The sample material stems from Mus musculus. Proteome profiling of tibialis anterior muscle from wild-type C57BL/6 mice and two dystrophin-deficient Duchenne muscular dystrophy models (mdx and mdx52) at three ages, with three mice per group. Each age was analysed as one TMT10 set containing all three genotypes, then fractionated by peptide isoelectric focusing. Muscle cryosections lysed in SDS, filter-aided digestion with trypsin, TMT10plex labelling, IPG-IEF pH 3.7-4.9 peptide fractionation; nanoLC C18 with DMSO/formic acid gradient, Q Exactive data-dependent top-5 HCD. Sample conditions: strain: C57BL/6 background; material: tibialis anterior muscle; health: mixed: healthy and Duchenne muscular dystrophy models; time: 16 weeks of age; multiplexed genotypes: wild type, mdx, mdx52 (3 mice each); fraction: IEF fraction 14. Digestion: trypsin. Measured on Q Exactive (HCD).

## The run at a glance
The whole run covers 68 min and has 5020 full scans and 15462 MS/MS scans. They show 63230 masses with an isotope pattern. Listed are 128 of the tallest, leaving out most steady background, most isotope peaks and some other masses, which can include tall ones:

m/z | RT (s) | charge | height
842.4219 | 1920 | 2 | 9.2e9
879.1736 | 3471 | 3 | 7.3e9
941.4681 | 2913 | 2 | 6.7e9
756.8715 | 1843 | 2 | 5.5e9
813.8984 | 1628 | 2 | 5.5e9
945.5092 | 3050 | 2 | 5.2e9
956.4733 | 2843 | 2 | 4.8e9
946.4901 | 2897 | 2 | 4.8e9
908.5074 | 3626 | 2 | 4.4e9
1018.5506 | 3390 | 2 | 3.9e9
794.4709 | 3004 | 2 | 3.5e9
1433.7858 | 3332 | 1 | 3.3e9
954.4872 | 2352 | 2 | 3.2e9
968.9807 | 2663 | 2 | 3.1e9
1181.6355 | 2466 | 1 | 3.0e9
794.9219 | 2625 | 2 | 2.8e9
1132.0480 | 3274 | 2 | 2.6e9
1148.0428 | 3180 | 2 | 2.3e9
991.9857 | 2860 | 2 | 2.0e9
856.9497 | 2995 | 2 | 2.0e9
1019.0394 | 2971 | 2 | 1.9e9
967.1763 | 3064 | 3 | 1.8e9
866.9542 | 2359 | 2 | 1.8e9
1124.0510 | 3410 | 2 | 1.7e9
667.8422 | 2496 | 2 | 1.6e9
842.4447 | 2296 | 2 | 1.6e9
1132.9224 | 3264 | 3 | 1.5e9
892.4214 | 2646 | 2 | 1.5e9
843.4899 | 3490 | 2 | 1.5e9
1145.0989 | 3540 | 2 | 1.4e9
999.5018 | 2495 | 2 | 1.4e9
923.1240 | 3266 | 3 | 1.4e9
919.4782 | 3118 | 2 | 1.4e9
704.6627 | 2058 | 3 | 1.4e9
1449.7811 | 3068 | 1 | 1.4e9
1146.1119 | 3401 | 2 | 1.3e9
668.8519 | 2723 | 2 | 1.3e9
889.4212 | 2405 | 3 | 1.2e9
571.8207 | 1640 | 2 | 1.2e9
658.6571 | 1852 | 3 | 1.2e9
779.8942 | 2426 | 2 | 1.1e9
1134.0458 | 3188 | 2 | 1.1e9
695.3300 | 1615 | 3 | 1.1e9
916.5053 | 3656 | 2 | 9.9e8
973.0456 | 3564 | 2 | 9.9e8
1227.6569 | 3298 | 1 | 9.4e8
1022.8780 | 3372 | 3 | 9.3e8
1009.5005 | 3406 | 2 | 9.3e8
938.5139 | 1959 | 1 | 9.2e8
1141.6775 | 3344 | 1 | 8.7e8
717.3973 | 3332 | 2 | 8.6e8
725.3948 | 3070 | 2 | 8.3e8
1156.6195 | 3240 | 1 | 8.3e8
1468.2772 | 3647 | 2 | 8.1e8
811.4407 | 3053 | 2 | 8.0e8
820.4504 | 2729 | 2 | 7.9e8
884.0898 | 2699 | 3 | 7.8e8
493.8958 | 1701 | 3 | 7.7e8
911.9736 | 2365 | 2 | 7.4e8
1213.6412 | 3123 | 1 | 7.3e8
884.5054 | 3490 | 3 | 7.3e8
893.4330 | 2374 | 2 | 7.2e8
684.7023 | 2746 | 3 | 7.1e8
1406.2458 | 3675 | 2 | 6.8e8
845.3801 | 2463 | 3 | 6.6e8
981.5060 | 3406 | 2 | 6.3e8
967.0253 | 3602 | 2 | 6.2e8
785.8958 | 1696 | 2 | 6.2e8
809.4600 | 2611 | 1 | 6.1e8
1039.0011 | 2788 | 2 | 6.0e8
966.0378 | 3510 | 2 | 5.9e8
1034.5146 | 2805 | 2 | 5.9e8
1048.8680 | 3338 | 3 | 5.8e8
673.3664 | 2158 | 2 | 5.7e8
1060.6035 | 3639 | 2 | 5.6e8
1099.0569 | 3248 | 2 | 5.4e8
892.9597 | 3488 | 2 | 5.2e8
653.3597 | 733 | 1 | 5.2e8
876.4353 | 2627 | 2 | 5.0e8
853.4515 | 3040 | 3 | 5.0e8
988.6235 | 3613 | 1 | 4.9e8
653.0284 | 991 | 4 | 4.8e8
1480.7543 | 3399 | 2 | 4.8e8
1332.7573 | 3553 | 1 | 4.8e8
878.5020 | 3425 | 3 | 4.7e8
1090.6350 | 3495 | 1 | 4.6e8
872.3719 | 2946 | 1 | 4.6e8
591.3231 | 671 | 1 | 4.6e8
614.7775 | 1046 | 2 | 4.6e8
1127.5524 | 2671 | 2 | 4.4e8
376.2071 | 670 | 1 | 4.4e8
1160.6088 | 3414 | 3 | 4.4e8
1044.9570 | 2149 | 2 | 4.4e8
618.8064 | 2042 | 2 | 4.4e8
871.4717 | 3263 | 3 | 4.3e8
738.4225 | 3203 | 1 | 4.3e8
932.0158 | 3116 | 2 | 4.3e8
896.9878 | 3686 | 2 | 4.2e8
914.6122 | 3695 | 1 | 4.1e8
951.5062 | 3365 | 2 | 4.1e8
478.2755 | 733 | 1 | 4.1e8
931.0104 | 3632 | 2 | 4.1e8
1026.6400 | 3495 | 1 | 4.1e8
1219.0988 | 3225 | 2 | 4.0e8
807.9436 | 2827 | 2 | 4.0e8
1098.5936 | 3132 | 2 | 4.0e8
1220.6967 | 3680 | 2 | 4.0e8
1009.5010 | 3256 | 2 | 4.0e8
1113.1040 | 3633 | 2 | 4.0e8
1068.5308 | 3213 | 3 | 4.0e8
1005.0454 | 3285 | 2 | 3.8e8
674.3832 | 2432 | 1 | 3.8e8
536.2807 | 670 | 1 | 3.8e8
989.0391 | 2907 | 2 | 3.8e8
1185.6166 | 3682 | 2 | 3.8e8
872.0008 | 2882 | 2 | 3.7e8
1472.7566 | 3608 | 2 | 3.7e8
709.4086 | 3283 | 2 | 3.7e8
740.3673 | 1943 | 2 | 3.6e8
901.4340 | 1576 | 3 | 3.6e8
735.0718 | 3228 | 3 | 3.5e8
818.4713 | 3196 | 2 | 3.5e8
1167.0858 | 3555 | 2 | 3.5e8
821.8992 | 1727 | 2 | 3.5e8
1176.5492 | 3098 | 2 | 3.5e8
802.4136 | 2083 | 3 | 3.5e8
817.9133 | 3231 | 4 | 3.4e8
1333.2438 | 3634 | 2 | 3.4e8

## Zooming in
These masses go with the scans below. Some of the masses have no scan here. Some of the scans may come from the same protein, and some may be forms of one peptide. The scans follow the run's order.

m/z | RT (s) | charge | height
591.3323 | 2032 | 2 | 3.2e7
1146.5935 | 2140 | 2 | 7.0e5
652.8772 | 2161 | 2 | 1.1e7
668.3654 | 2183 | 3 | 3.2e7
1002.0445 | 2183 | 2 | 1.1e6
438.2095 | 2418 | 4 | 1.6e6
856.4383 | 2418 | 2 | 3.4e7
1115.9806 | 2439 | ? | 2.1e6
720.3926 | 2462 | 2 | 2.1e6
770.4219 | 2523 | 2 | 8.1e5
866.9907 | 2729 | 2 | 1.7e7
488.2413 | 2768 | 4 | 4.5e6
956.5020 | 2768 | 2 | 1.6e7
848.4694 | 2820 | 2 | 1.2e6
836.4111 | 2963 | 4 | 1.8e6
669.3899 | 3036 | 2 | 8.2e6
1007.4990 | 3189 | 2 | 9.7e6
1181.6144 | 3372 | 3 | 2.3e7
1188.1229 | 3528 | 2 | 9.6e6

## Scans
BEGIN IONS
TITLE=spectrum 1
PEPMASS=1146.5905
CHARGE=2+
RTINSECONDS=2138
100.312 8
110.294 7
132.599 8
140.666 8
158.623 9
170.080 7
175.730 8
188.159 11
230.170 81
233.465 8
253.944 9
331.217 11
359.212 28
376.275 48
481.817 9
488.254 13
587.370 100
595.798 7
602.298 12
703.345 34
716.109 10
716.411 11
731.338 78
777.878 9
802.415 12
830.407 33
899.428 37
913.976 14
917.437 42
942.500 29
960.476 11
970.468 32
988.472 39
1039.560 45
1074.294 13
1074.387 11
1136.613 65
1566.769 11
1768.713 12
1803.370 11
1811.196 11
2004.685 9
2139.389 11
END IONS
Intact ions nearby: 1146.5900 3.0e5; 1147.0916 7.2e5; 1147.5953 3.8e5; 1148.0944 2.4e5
Assignments:
m/z 587.37: y3
m/z 230.17: tag ion
m/z 731.34: b4
m/z 1136.61: y8
m/z 376.28: y1
m/z 1039.56: y7
m/z 917.44: b6
m/z 988.47: b7
m/z 899.43: b6-H2O
m/z 703.35: a4
m/z 830.41: b5
m/z 970.47: b7-H2O
m/z 942.50: y6
m/z 359.21: b1
m/z 488.25: b2
m/z 602.30: b3
m/z 802.42: a5
m/z 960.48: a7
m/z 331.22: a1
m/z 716.41: y4
Call: (tmt)-EENEVSAPAPPPEEPNK(tmt)
Assignment confidence: 99%
Also possible: none found

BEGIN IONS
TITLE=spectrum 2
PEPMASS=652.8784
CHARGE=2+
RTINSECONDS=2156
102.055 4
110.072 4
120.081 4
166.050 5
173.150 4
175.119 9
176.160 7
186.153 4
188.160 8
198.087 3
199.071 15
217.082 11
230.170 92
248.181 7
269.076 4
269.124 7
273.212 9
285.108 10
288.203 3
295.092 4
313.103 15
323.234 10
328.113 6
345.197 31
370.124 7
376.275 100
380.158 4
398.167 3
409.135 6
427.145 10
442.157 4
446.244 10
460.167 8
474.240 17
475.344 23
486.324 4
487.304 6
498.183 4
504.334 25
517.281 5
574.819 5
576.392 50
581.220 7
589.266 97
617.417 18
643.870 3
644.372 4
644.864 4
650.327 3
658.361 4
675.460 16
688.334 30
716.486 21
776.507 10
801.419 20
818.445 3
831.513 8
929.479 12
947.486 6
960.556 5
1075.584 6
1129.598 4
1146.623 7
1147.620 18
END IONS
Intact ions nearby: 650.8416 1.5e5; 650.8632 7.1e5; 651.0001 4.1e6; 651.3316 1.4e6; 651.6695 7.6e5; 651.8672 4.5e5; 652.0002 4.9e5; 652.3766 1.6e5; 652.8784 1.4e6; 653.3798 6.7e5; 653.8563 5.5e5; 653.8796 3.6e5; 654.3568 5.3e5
Assignments:
m/z 376.28: y1
m/z 589.27: b3
m/z 230.17: tag ion
m/z 345.20: b1
m/z 688.33: b4
m/z 504.33: y2
m/z 716.49: y4
m/z 801.42: b5
m/z 617.42: y3
m/z 474.24: b2
m/z 929.48: b6
m/z 446.24: a2
m/z 831.51: y5
m/z 487.30: y2-NH3
m/z 960.56: y6
m/z 644.37: parent-H2O^2+ iso1
m/z 102.06: immonium E
m/z 486.32: y2-H2O
m/z 643.87: parent-H2O^2+
Call: (tmt)-DEDVLQK(tmt)
Assignment confidence: 99%
Also possible: none found

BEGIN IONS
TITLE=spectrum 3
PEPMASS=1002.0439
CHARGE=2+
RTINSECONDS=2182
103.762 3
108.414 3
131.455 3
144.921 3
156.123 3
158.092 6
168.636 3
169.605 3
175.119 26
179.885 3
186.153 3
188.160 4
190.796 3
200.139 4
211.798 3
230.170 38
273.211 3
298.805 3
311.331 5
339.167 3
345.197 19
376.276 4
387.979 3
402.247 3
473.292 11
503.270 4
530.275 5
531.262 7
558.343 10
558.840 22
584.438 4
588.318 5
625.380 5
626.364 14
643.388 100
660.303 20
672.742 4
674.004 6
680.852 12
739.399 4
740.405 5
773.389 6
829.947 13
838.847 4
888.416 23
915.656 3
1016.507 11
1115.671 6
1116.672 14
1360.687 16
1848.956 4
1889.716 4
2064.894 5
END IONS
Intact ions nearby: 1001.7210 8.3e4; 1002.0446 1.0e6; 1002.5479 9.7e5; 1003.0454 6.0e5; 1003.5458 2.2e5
Assignments:
m/z 643.39: y5
m/z 230.17: tag ion
m/z 175.12: y1
m/z 888.42: b6
m/z 660.30: b4
m/z 345.20: b1
m/z 1360.69: b8
m/z 626.36: y5-NH3
m/z 829.95: y12^2+
m/z 680.85: b8^2+
m/z 473.29: internal DK(tmt)
m/z 558.34: y7^2+
m/z 531.26: b3
m/z 158.09: y1-NH3
m/z 1115.67: y7
m/z 773.39: b5
m/z 588.32: internal DK(tmt)N(deam)
m/z 503.27: a3
m/z 402.25: y3
Call: (tmt)-DGEEIDK(tmt)N(deam)QINIR
Assignment confidence: 99%
Also possible: none found

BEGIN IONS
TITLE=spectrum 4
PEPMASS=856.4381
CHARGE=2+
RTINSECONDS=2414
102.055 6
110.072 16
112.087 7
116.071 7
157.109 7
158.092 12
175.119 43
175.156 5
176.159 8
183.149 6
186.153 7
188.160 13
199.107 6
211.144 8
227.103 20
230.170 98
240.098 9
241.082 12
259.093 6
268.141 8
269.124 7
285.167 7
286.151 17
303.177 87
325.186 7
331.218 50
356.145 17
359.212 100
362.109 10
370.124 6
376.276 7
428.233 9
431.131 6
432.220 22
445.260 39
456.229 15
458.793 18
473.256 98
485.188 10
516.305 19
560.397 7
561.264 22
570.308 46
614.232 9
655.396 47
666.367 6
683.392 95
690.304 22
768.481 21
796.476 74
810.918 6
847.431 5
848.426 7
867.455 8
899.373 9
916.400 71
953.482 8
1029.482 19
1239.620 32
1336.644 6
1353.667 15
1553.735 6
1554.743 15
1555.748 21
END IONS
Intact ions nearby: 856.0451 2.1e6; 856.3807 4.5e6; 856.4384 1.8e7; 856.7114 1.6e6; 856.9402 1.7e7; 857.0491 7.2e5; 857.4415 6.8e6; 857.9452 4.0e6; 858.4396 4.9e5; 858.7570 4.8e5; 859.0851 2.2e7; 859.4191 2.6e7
Assignments:
m/z 359.21: b1
m/z 230.17: tag ion
m/z 473.26: b2
m/z 683.39: b4
m/z 303.18: y2
m/z 796.48: b5
m/z 916.40: y7
m/z 331.22: a1
m/z 655.40: a4
m/z 570.31: b3
m/z 175.12: y1
m/z 445.26: a2
m/z 1239.62: y10
m/z 561.26: y4
m/z 690.30: y5
m/z 432.22: y3
m/z 768.48: a5
m/z 227.10: internal PE
m/z 1029.48: y8
m/z 286.15: y2-NH3
m/z 356.15: internal PEE
m/z 456.23: b2-NH3
m/z 1353.67: y11
m/z 241.08: internal EE-H2O
m/z 158.09: y1-NH3
m/z 485.19: internal PEEE
m/z 614.23: internal PEEEE
m/z 899.37: y7-NH3
m/z 211.14: internal PL
m/z 112.09: immonium R-NH3
m/z 325.19: internal NPL
m/z 285.17: y2-H2O
m/z 157.11: y1-H2O
m/z 183.15: internal PL-CO
m/z 666.37: b4-NH3
m/z 199.11: internal PE-CO
m/z 259.09: internal EE
m/z 102.06: immonium E
m/z 1336.64: y11-NH3
m/z 847.43: parent-H2O^2+
Call: (tmt)-ENPLLPEEEEQR
Assignment confidence: 99%
Also possible: none found

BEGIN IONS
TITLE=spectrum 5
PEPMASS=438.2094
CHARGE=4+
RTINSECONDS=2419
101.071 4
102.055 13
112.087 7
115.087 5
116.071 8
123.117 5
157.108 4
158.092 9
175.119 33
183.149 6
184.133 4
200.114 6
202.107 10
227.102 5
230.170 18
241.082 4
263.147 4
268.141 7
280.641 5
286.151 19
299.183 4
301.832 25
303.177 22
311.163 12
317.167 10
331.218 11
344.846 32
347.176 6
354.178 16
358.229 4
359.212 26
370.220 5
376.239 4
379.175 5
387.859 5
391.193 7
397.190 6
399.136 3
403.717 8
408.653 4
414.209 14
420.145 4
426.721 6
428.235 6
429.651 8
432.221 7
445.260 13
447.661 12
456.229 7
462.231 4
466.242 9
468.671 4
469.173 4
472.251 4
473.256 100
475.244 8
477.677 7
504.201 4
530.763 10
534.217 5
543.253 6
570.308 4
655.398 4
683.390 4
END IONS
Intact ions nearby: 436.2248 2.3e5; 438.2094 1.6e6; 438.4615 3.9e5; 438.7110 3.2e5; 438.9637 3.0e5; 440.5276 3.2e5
Against scan 4, the neutral mass is about 37.95 Da heavier. Recurring here: scan 4's b1, b2, b3, b4, y1, y2 and y3.
Assignments:
m/z 473.26: b2
m/z 175.12: y1
m/z 359.21: b1
m/z 303.18: y2
m/z 286.15: y2-NH3
m/z 230.17: tag ion
m/z 414.21: y3-H2O
m/z 102.06: immonium E
m/z 445.26: a2
m/z 331.22: a1
m/z 158.09: y1-NH3
m/z 432.22: y3
m/z 112.09: immonium R-NH3
m/z 477.68: y7^2+
m/z 456.23: b2-NH3
m/z 543.25: y4-H2O
m/z 227.10: internal PE
m/z 534.22: y8^2+
m/z 157.11: y1-H2O
m/z 570.31: b3
m/z 420.15: y6-H2O^2+
m/z 683.39: b4
m/z 101.07: immonium Q
m/z 469.17: y7-H2O^2+ iso1
m/z 655.40: a4
m/z 468.67: y7-H2O^2+
Call: (tmt)-ENPLLPEEEEQR with a calcium ion in place of two protons (+37.947 Da); the site is not settled
Assignment confidence: 90%
Also possible: none found

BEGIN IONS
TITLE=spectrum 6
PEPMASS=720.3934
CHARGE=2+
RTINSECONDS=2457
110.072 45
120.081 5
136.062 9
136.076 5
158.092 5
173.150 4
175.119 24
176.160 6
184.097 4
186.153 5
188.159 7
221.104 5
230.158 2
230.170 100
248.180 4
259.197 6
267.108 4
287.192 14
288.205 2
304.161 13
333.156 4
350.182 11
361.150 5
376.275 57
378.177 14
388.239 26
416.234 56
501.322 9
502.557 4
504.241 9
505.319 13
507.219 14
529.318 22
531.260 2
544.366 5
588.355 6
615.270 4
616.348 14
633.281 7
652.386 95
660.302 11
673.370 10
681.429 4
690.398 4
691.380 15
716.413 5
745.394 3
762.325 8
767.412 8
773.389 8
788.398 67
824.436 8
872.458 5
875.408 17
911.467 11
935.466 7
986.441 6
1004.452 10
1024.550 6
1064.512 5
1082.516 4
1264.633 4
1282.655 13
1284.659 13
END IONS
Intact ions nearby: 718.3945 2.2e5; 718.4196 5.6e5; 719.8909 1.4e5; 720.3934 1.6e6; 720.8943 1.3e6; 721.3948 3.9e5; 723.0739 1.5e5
Assignments:
m/z 230.17: tag ion
m/z 652.39: y3
m/z 788.40: b6
m/z 376.28: y1
m/z 416.23: b2
m/z 388.24: a2
m/z 529.32: b3
m/z 616.35: b4
m/z 287.19: b1
m/z 505.32: y2
m/z 911.47: y6
m/z 673.37: b5
m/z 501.32: a3
m/z 767.41: y4
m/z 824.44: y5
m/z 935.47: b7
m/z 1024.55: y7
m/z 259.20: a1
m/z 588.36: a4
m/z 120.08: immonium F
m/z 1064.51: b8
Call: (tmt)-GELSGDFEK(tmt)
Assignment confidence: 99%
Also possible: none found

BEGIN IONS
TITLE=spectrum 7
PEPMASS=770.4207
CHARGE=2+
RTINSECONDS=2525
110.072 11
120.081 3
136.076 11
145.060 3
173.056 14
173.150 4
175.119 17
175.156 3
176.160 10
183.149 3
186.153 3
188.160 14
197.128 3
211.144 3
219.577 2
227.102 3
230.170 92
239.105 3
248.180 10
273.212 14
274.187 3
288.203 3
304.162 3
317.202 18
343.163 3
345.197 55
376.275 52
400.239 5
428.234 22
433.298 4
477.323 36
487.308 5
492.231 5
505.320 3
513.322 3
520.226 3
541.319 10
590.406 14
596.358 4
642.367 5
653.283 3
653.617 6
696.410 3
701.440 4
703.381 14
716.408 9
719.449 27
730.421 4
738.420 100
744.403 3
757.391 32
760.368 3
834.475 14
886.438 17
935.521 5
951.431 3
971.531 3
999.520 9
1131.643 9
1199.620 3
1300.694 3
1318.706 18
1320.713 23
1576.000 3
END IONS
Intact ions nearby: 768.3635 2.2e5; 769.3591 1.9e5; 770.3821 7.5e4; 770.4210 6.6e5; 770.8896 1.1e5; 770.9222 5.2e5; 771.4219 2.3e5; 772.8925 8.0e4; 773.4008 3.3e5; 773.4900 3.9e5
Assignments:
m/z 738.42: parent-CH4SO^2+
m/z 230.17: tag ion
m/z 345.20: b1
m/z 376.28: y1
m/z 477.32: y2
m/z 757.39: b5-CH4SO
m/z 719.45: y4
m/z 428.23: b2-CH4SO
m/z 317.20: a1
m/z 886.44: b6-CH4SO
m/z 834.48: y5
m/z 590.41: y3
m/z 541.32: b3-CH4SO
m/z 999.52: b7-CH4SO
m/z 1131.64: y8-CH4SO
m/z 935.52: y6
m/z 642.37: b4-CH4SO
m/z 492.23: b2
m/z 701.44: y4-H2O
Call: (tmt)-DM(ox)LTDEITK(tmt)
Assignment confidence: 99%
Also possible: none found

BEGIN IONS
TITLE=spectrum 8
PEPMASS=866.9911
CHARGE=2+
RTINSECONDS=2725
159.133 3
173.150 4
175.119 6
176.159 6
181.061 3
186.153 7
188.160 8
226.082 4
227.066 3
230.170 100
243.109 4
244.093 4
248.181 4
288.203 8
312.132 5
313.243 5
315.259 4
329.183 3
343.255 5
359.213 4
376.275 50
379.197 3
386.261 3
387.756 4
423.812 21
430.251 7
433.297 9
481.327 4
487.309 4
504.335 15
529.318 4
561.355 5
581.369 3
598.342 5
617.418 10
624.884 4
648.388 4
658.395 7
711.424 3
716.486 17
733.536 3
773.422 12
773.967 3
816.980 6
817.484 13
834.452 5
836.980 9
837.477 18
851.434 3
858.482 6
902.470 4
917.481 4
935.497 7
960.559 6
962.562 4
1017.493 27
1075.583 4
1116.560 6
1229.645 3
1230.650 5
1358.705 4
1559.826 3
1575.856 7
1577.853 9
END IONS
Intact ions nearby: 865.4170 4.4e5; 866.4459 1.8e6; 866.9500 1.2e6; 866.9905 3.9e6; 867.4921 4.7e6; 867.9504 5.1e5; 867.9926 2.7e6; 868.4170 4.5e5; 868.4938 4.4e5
Compared with scan 2, this peptide measures about 428.23 Da heavier. The peaks in common include that scan's y1, y2, y3, y4 and y6. Moved by the same mass: scan 2's b1 to 773.42 (b4 here), b2 to 902.47 (b5 here), b3 to 1017.49 (b6 here), b4 to 1116.56 (b7 here), b5 to 1229.65 (b8 here).
Assignments:
m/z 230.17: tag ion
m/z 376.28: y1
m/z 1017.49: b6
m/z 716.49: y4
m/z 504.34: y2
m/z 773.42: b4
m/z 617.42: y3
m/z 658.40: b3
m/z 858.48: parent-NH3^2+
m/z 960.56: y6
m/z 1116.56: b7
m/z 1230.65: b8 iso1
m/z 902.47: b5
m/z 487.31: y2-NH3
m/z 1075.58: y7
m/z 1229.65: b8
Call: (tmt)-SLK(succ)DEDVLQK(tmt)
Assignment confidence: 90%
Also possible: none found

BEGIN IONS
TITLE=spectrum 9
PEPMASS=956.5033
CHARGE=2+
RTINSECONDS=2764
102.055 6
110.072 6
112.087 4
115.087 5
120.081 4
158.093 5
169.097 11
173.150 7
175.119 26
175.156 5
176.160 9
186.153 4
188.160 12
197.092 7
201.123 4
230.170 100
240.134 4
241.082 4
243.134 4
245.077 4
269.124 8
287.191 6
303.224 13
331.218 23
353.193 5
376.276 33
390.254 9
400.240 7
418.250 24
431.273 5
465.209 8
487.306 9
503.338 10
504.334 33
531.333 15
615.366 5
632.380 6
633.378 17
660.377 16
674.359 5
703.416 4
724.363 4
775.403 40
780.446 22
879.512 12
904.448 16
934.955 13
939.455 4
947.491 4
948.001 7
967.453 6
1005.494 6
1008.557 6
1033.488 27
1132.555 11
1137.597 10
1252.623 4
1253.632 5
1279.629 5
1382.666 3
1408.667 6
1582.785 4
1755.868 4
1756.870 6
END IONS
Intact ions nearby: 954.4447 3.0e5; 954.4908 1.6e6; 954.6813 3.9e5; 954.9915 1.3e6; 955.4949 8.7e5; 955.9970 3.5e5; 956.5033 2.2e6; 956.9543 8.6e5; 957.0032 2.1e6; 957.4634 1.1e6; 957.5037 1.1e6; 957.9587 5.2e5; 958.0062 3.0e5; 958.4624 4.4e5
Assignments:
m/z 230.17: tag ion
m/z 775.40: b5
m/z 376.28: y1
m/z 504.33: y2
m/z 1033.49: b7
m/z 418.25: b2
m/z 331.22: b1
m/z 780.45: y4
m/z 633.38: y3
m/z 660.38: b4
m/z 904.45: b6
m/z 531.33: b3
m/z 303.22: a1
m/z 879.51: y5
m/z 1132.56: b8
m/z 503.34: a3
m/z 1137.60: y7
m/z 390.25: a2
m/z 487.31: y2-NH3
m/z 948.00: parent-H2O^2+ iso1
m/z 400.24: b2-H2O
m/z 1408.67: b10
m/z 102.06: immonium E
m/z 1008.56: y6
m/z 632.38: a4
m/z 1005.49: a7
m/z 1279.63: b9
m/z 615.37: y3-H2O
m/z 1253.63: y8 iso1
m/z 120.08: immonium F
m/z 1252.62: y8
m/z 243.13: internal LE
m/z 245.08: internal ED
m/z 201.12: internal SL
m/z 947.49: parent-H2O^2+
Call: (tmt)-TSLEDEEVFEQK(tmt)
Assignment confidence: 99%
Also possible: none found

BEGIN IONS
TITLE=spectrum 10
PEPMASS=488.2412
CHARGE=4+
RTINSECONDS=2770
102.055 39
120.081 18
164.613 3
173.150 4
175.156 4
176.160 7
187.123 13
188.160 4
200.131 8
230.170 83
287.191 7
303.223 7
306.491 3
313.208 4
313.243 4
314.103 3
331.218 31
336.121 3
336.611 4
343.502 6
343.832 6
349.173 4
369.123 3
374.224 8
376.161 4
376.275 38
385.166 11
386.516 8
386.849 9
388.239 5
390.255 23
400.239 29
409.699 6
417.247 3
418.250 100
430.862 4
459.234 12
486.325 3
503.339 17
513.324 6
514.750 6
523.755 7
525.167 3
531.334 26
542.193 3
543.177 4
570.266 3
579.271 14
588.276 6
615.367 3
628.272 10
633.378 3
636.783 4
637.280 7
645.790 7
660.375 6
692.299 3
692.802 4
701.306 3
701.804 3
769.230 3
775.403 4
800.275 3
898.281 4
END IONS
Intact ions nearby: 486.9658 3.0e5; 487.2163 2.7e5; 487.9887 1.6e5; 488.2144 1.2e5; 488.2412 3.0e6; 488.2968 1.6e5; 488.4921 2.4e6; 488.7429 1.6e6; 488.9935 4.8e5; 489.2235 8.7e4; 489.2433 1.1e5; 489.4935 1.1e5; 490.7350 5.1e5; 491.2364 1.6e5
Compared with scan 9, the neutral mass is about 37.94 Da heavier. Shared peaks include that scan's b1, b2, b3, b4, b5 and y1.
Assignments:
m/z 418.25: b2
m/z 230.17: tag ion
m/z 102.06: immonium E
m/z 376.28: y1
m/z 331.22: b1
m/z 400.24: b2-H2O
m/z 531.33: b3
m/z 390.26: a2
m/z 120.08: immonium F
m/z 503.34: a3
m/z 579.27: y7-H2O^2+
m/z 459.23: y5^2+
m/z 637.28: y8-NH3^2+
m/z 303.22: a1
m/z 645.79: y8^2+
m/z 523.76: y6^2+
m/z 513.32: b3-H2O
m/z 660.38: b4
m/z 588.28: y7^2+
m/z 514.75: y6-H2O^2+
m/z 409.70: y4^2+
m/z 636.78: y8-H2O^2+
m/z 543.18: internal EVFE(ca)
m/z 775.40: b5
m/z 701.80: y9-NH3^2+
m/z 701.31: y9-H2O^2+
m/z 486.33: y2-H2O
m/z 542.19: internal VFE(ca)Q
Call: (tmt)-TSLEDEEVFEQK(tmt) + a calcium ion in place of two protons (+37.947 Da) (site open)
Assignment confidence: 90%
Also possible: none found

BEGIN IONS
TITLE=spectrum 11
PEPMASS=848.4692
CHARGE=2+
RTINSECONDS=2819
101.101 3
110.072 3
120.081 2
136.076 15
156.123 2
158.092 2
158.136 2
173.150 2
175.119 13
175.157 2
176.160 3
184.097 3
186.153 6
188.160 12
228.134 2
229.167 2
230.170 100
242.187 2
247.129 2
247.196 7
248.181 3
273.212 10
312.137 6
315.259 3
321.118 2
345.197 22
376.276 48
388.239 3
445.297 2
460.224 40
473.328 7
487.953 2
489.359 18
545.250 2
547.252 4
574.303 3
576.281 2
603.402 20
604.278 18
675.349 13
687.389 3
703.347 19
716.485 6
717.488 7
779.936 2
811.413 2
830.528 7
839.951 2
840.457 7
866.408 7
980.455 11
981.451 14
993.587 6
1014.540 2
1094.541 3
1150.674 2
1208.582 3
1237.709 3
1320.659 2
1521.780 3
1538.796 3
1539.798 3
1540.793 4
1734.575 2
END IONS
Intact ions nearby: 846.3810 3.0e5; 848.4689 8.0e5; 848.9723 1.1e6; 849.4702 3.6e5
Assignments:
m/z 230.17: tag ion
m/z 376.28: y1
m/z 460.22: b2
m/z 345.20: b1
m/z 603.40: y3
m/z 703.35: b5
m/z 489.36: y2
m/z 604.28: b4
m/z 136.08: immonium Y
m/z 675.35: a5
m/z 980.46: b7
m/z 830.53: y5
m/z 866.41: b6
m/z 993.59: y6
m/z 716.49: y4
m/z 547.25: b3
m/z 1320.66: b10
m/z 576.28: a4
m/z 839.95: parent-NH3^2+
m/z 228.13: internal NI
Call: (tmt)-DDSGVYNINLK(tmt)
Assignment confidence: 99%
Also possible: none found

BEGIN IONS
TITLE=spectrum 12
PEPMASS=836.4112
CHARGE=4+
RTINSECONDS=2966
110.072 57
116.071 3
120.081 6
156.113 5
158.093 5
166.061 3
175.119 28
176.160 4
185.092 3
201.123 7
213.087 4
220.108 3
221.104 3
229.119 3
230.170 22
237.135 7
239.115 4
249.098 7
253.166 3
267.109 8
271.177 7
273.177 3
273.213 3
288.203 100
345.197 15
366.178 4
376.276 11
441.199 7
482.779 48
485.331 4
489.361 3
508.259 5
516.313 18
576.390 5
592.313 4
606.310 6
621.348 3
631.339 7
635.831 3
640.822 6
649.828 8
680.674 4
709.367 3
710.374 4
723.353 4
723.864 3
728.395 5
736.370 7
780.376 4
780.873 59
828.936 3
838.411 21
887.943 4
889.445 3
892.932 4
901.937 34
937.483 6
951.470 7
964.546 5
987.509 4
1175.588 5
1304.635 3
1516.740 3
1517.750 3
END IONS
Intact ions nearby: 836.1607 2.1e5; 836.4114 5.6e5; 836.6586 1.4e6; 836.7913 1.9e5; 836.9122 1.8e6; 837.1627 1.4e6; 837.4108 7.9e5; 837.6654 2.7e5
Assignments:
m/z 288.20: y2
m/z 780.87: b9^2+
m/z 110.07: immonium H
m/z 482.78: b4^2+
m/z 901.94: b11^2+
m/z 175.12: y1
m/z 230.17: tag ion
m/z 516.31: y4
m/z 345.20: b1
m/z 649.83: b7^2+
m/z 267.11: internal HE
m/z 271.18: y2-NH3
m/z 237.14: internal VH
m/z 441.20: internal PN(deam)ID
m/z 249.10: internal HE-H2O
m/z 631.34: y5
m/z 201.12: internal DL-CO
m/z 951.47: b12^2+
m/z 606.31: b6^2+
m/z 640.82: b7-H2O^2+
m/z 120.08: immonium F
m/z 728.40: y6
m/z 1175.59: y11
m/z 158.09: y1-NH3
m/z 964.55: b4
m/z 723.35: b8^2+
m/z 987.51: y9
m/z 366.18: internal EVH
m/z 213.09: internal PN(deam)
m/z 239.12: internal HE-CO
m/z 892.93: b11-H2O^2+
m/z 185.09: internal PN(deam)-CO
m/z 1304.64: y12
m/z 229.12: internal DL
Call: (tmt)-DK(tmt)FDSC(cam)SFDLEVHESTGTTPN(deam)IDIR
Assignment confidence: 99%
Also possible: none found

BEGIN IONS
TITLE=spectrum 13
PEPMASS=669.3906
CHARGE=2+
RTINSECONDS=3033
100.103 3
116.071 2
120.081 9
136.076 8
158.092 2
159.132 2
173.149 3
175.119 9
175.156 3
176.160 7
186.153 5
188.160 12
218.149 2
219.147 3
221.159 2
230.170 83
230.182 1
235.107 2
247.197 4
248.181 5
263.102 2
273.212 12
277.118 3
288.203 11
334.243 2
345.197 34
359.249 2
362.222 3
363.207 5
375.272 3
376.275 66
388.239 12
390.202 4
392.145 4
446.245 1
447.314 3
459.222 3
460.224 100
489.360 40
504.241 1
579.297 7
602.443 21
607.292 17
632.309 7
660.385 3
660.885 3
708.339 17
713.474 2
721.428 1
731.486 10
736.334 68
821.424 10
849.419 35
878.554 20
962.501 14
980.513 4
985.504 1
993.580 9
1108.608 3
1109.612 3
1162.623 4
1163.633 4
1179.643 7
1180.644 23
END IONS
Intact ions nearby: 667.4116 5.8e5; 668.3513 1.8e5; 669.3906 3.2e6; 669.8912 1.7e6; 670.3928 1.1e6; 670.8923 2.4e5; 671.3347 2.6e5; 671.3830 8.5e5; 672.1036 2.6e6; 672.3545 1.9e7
Assignments:
m/z 460.22: b2
m/z 230.17: tag ion
m/z 736.33: b4
m/z 376.28: y1
m/z 489.36: y2
m/z 849.42: b5
m/z 345.20: b1
m/z 602.44: y3
m/z 878.55: y5
m/z 607.29: b3
m/z 708.34: a4
m/z 962.50: b6
m/z 731.49: y4
m/z 821.42: a5
m/z 120.08: immonium F
m/z 993.58: y6
m/z 579.30: a3
m/z 390.20: internal FEI
m/z 392.15: internal DFE
m/z 660.89: parent-H2O^2+ iso1
m/z 277.12: internal FE
m/z 660.39: parent-H2O^2+
m/z 713.47: y4-H2O
m/z 263.10: internal DF
m/z 359.25: y1-NH3
m/z 235.11: internal DF-CO
Call: (tmt)-DDFEILK(tmt)
Assignment confidence: 99%
Also possible: none found

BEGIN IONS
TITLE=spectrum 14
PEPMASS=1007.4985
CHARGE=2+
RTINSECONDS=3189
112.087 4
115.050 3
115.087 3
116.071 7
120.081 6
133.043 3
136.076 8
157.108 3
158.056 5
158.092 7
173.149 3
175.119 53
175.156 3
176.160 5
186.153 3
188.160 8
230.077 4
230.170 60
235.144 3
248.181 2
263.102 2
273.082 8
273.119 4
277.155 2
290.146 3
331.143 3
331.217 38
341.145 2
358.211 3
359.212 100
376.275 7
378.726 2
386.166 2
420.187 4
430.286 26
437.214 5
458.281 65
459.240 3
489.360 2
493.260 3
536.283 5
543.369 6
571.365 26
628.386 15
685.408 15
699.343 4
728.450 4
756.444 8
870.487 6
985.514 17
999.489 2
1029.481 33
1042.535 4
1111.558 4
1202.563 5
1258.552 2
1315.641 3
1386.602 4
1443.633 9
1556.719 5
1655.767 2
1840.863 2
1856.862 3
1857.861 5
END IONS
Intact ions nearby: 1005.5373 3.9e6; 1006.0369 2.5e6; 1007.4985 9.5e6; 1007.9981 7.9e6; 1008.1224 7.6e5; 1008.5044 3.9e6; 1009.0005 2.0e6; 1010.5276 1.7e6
Assignments:
m/z 359.21: b1
m/z 458.28: b2
m/z 230.17: tag ion
m/z 175.12: y1
m/z 331.22: a1
m/z 1029.48: y8
m/z 430.29: a2
m/z 571.37: b3
m/z 985.51: b8
m/z 628.39: b4
m/z 685.41: b5
m/z 1443.63: y13
m/z 756.44: b6
m/z 136.08: immonium Y
m/z 158.09: y1-NH3
m/z 543.37: a3
m/z 120.08: immonium F
m/z 870.49: b7
m/z 437.21: y3
m/z 1202.56: b10
m/z 1556.72: y14
m/z 536.28: y4
m/z 273.12: y2-NH3
m/z 699.34: y5
m/z 230.08: internal ND
m/z 112.09: immonium R-NH3
m/z 1042.54: b9
m/z 728.45: a6
m/z 420.19: y3-NH3
m/z 1386.60: y12
m/z 290.15: y2
m/z 133.04: immonium C(cam)
m/z 157.11: y1-H2O
m/z 115.05: internal GG
m/z 1315.64: b11
m/z 331.14: internal GC(cam)L
m/z 1258.55: y10
m/z 263.10: internal FD
m/z 277.16: internal LY
Call: (tmt)-EVLGGANDGC(cam)LYVFDR
Assignment confidence: 99%
Also possible: none found

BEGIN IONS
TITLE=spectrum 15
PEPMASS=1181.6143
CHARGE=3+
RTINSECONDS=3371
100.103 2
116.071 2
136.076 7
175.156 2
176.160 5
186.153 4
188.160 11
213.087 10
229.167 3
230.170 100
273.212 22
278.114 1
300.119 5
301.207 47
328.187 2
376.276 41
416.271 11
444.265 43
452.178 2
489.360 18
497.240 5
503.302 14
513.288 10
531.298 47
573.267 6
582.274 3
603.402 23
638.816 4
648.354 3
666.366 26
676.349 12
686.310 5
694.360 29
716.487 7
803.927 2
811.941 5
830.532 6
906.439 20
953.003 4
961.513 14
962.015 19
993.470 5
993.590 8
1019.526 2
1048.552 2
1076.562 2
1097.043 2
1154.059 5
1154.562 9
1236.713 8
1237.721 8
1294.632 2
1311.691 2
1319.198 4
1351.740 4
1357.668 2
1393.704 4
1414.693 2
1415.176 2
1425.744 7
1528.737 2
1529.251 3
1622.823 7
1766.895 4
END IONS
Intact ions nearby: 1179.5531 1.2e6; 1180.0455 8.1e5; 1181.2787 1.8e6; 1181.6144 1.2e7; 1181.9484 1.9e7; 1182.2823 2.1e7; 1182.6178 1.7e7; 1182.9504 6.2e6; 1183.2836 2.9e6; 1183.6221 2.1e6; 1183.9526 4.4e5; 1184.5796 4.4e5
Compared with scan 11, this peptide measures about 1846.90 Da heavier. Shared peaks include that scan's y1, y2, y3, y4, y5 and y6.
Assignments:
m/z 230.17: tag ion
m/z 531.30: b3
m/z 301.21: b1
m/z 444.27: b2
m/z 376.28: y1
m/z 694.36: b4
m/z 666.37: a4
m/z 603.40: y3
m/z 273.21: a1
m/z 906.44: b6
m/z 962.02: y15^2+ iso1
m/z 489.36: y2
m/z 961.51: y15^2+
m/z 503.30: a3
m/z 676.35: b4-H2O
m/z 416.27: a2
m/z 513.29: b3-H2O
m/z 213.09: internal PD
m/z 1154.56: b19^2+ iso1
m/z 993.59: y6
m/z 1237.72: y9 iso1
m/z 1236.71: y9
m/z 136.08: immonium Y
m/z 716.49: y4
m/z 830.53: y5
m/z 811.94: y12^2+
m/z 300.12: internal PDS
m/z 1154.06: b19^2+
m/z 993.47: b7
m/z 953.00: y15-NH3^2+
m/z 1393.70: b11
m/z 1351.74: y10
m/z 1319.20: y22^2+
m/z 1294.63: b10
m/z 328.19: internal VID
m/z 278.11: internal YN
Call: (tmt)-AE(me)SYPDSSTLVIDVAERDDSGVYNINLK(tmt)
Assignment confidence: 90%
Also possible: none found

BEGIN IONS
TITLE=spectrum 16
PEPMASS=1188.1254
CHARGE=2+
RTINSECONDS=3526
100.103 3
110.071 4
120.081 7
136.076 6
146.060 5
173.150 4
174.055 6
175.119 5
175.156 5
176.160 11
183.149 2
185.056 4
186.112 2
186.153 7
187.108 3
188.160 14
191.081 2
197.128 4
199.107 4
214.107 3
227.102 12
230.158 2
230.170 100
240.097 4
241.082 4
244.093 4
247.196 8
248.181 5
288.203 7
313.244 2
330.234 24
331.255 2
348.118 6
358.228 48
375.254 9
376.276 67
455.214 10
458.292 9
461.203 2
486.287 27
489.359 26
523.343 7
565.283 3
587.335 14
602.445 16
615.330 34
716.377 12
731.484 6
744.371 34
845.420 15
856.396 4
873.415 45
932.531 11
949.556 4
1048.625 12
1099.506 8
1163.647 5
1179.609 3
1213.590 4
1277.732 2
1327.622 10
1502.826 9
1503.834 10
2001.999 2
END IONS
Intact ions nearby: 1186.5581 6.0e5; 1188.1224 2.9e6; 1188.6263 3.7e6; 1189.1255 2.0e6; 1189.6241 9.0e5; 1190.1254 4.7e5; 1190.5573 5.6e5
Assignments:
m/z 230.17: tag ion
m/z 376.28: y1
m/z 358.23: b1
m/z 873.42: b5
m/z 744.37: b4
m/z 615.33: b3
m/z 486.29: b2
m/z 489.36: y2
m/z 330.23: a1
m/z 602.45: y3
m/z 845.42: a5
m/z 587.34: a3
m/z 227.10: internal EP
m/z 1048.63: y6
m/z 716.38: a4
m/z 932.53: y5-NH3
m/z 1503.83: y10 iso1
m/z 455.21: internal PEID
m/z 1327.62: b9
m/z 1502.83: y10
m/z 458.29: a2
m/z 1099.51: b7
m/z 731.48: y4
m/z 348.12: internal W(diox)E
m/z 1163.65: y7
m/z 199.11: internal EP-CO
m/z 949.56: y5
m/z 856.40: b5-NH3
m/z 1179.61: parent-NH3^2+
m/z 461.20: internal W(diox)EL
Call: (tmt)-QQEEEPEIDVW(diox)ELLK(tmt)
Assignment confidence: 90%
Also possible: none found

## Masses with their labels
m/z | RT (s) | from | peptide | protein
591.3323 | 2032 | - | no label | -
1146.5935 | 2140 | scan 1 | (tmt)-EENEVSAPAPPPEEPNK(tmt) | Mybpc1
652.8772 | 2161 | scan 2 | (tmt)-DEDVLQK(tmt) | Tecr
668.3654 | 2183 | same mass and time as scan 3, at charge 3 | (tmt)-DGEEIDK(tmt)N(deam)QINIR | Mybpc1
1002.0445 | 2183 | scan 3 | (tmt)-DGEEIDK(tmt)N(deam)QINIR | Mybpc1
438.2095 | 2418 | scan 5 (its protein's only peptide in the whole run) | (tmt)-ENPLLPEEEEQR + a calcium ion in place of two protons (+37.947 Da) (site open) | Eif4g2 (rests on one peptide)
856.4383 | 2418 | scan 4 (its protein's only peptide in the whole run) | (tmt)-ENPLLPEEEEQR | Eif4g2 (rests on one peptide)
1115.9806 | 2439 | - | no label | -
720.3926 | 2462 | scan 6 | (tmt)-GELSGDFEK(tmt) | Anxa6
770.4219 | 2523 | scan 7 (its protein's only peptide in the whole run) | (tmt)-DM(ox)LTDEITK(tmt) | Focad (rests on one peptide)
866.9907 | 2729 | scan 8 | (tmt)-SLK(succ)DEDVLQK(tmt) | Tecr
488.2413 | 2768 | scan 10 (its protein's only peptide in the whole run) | (tmt)-TSLEDEEVFEQK(tmt) + a calcium ion in place of two protons (+37.947 Da) (site open) | Trmu (rests on one peptide)
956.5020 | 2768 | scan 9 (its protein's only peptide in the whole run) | (tmt)-TSLEDEEVFEQK(tmt) | Trmu (rests on one peptide)
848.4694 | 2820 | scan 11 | (tmt)-DDSGVYNINLK(tmt) | Mybpc1
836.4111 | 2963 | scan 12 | (tmt)-DK(tmt)FDSC(cam)SFDLEVHESTGTTPN(deam)IDIR | Mybpc1
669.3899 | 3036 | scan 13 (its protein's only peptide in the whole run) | (tmt)-DDFEILK(tmt) | Dmpk (or a close relative) (rests on one peptide)
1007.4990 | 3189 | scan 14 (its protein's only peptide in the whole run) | (tmt)-EVLGGANDGC(cam)LYVFDR | Dcaf11 (rests on one peptide)
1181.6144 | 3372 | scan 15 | (tmt)-AE(me)SYPDSSTLVIDVAERDDSGVYNINLK(tmt) | Mybpc1
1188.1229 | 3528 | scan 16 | (tmt)-QQEEEPEIDVW(diox)ELLK(tmt) | Mybpc1

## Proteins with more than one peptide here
- Scans 1, 3, 11, 12, 15 and 16: 6 peptides of Myosin-binding protein C, slow-type (Mybpc1, Q6P6L5). These scans cover residues 8-24, 149-173, 202-216, 576-603 and 859-871 of its 1124 residues.
- Scans 2 and 8: 2 peptides of Very-long-chain enoyl-CoA reductase (Tecr, Q9CY27). These scans cover residues 58-67 of its 308 residues.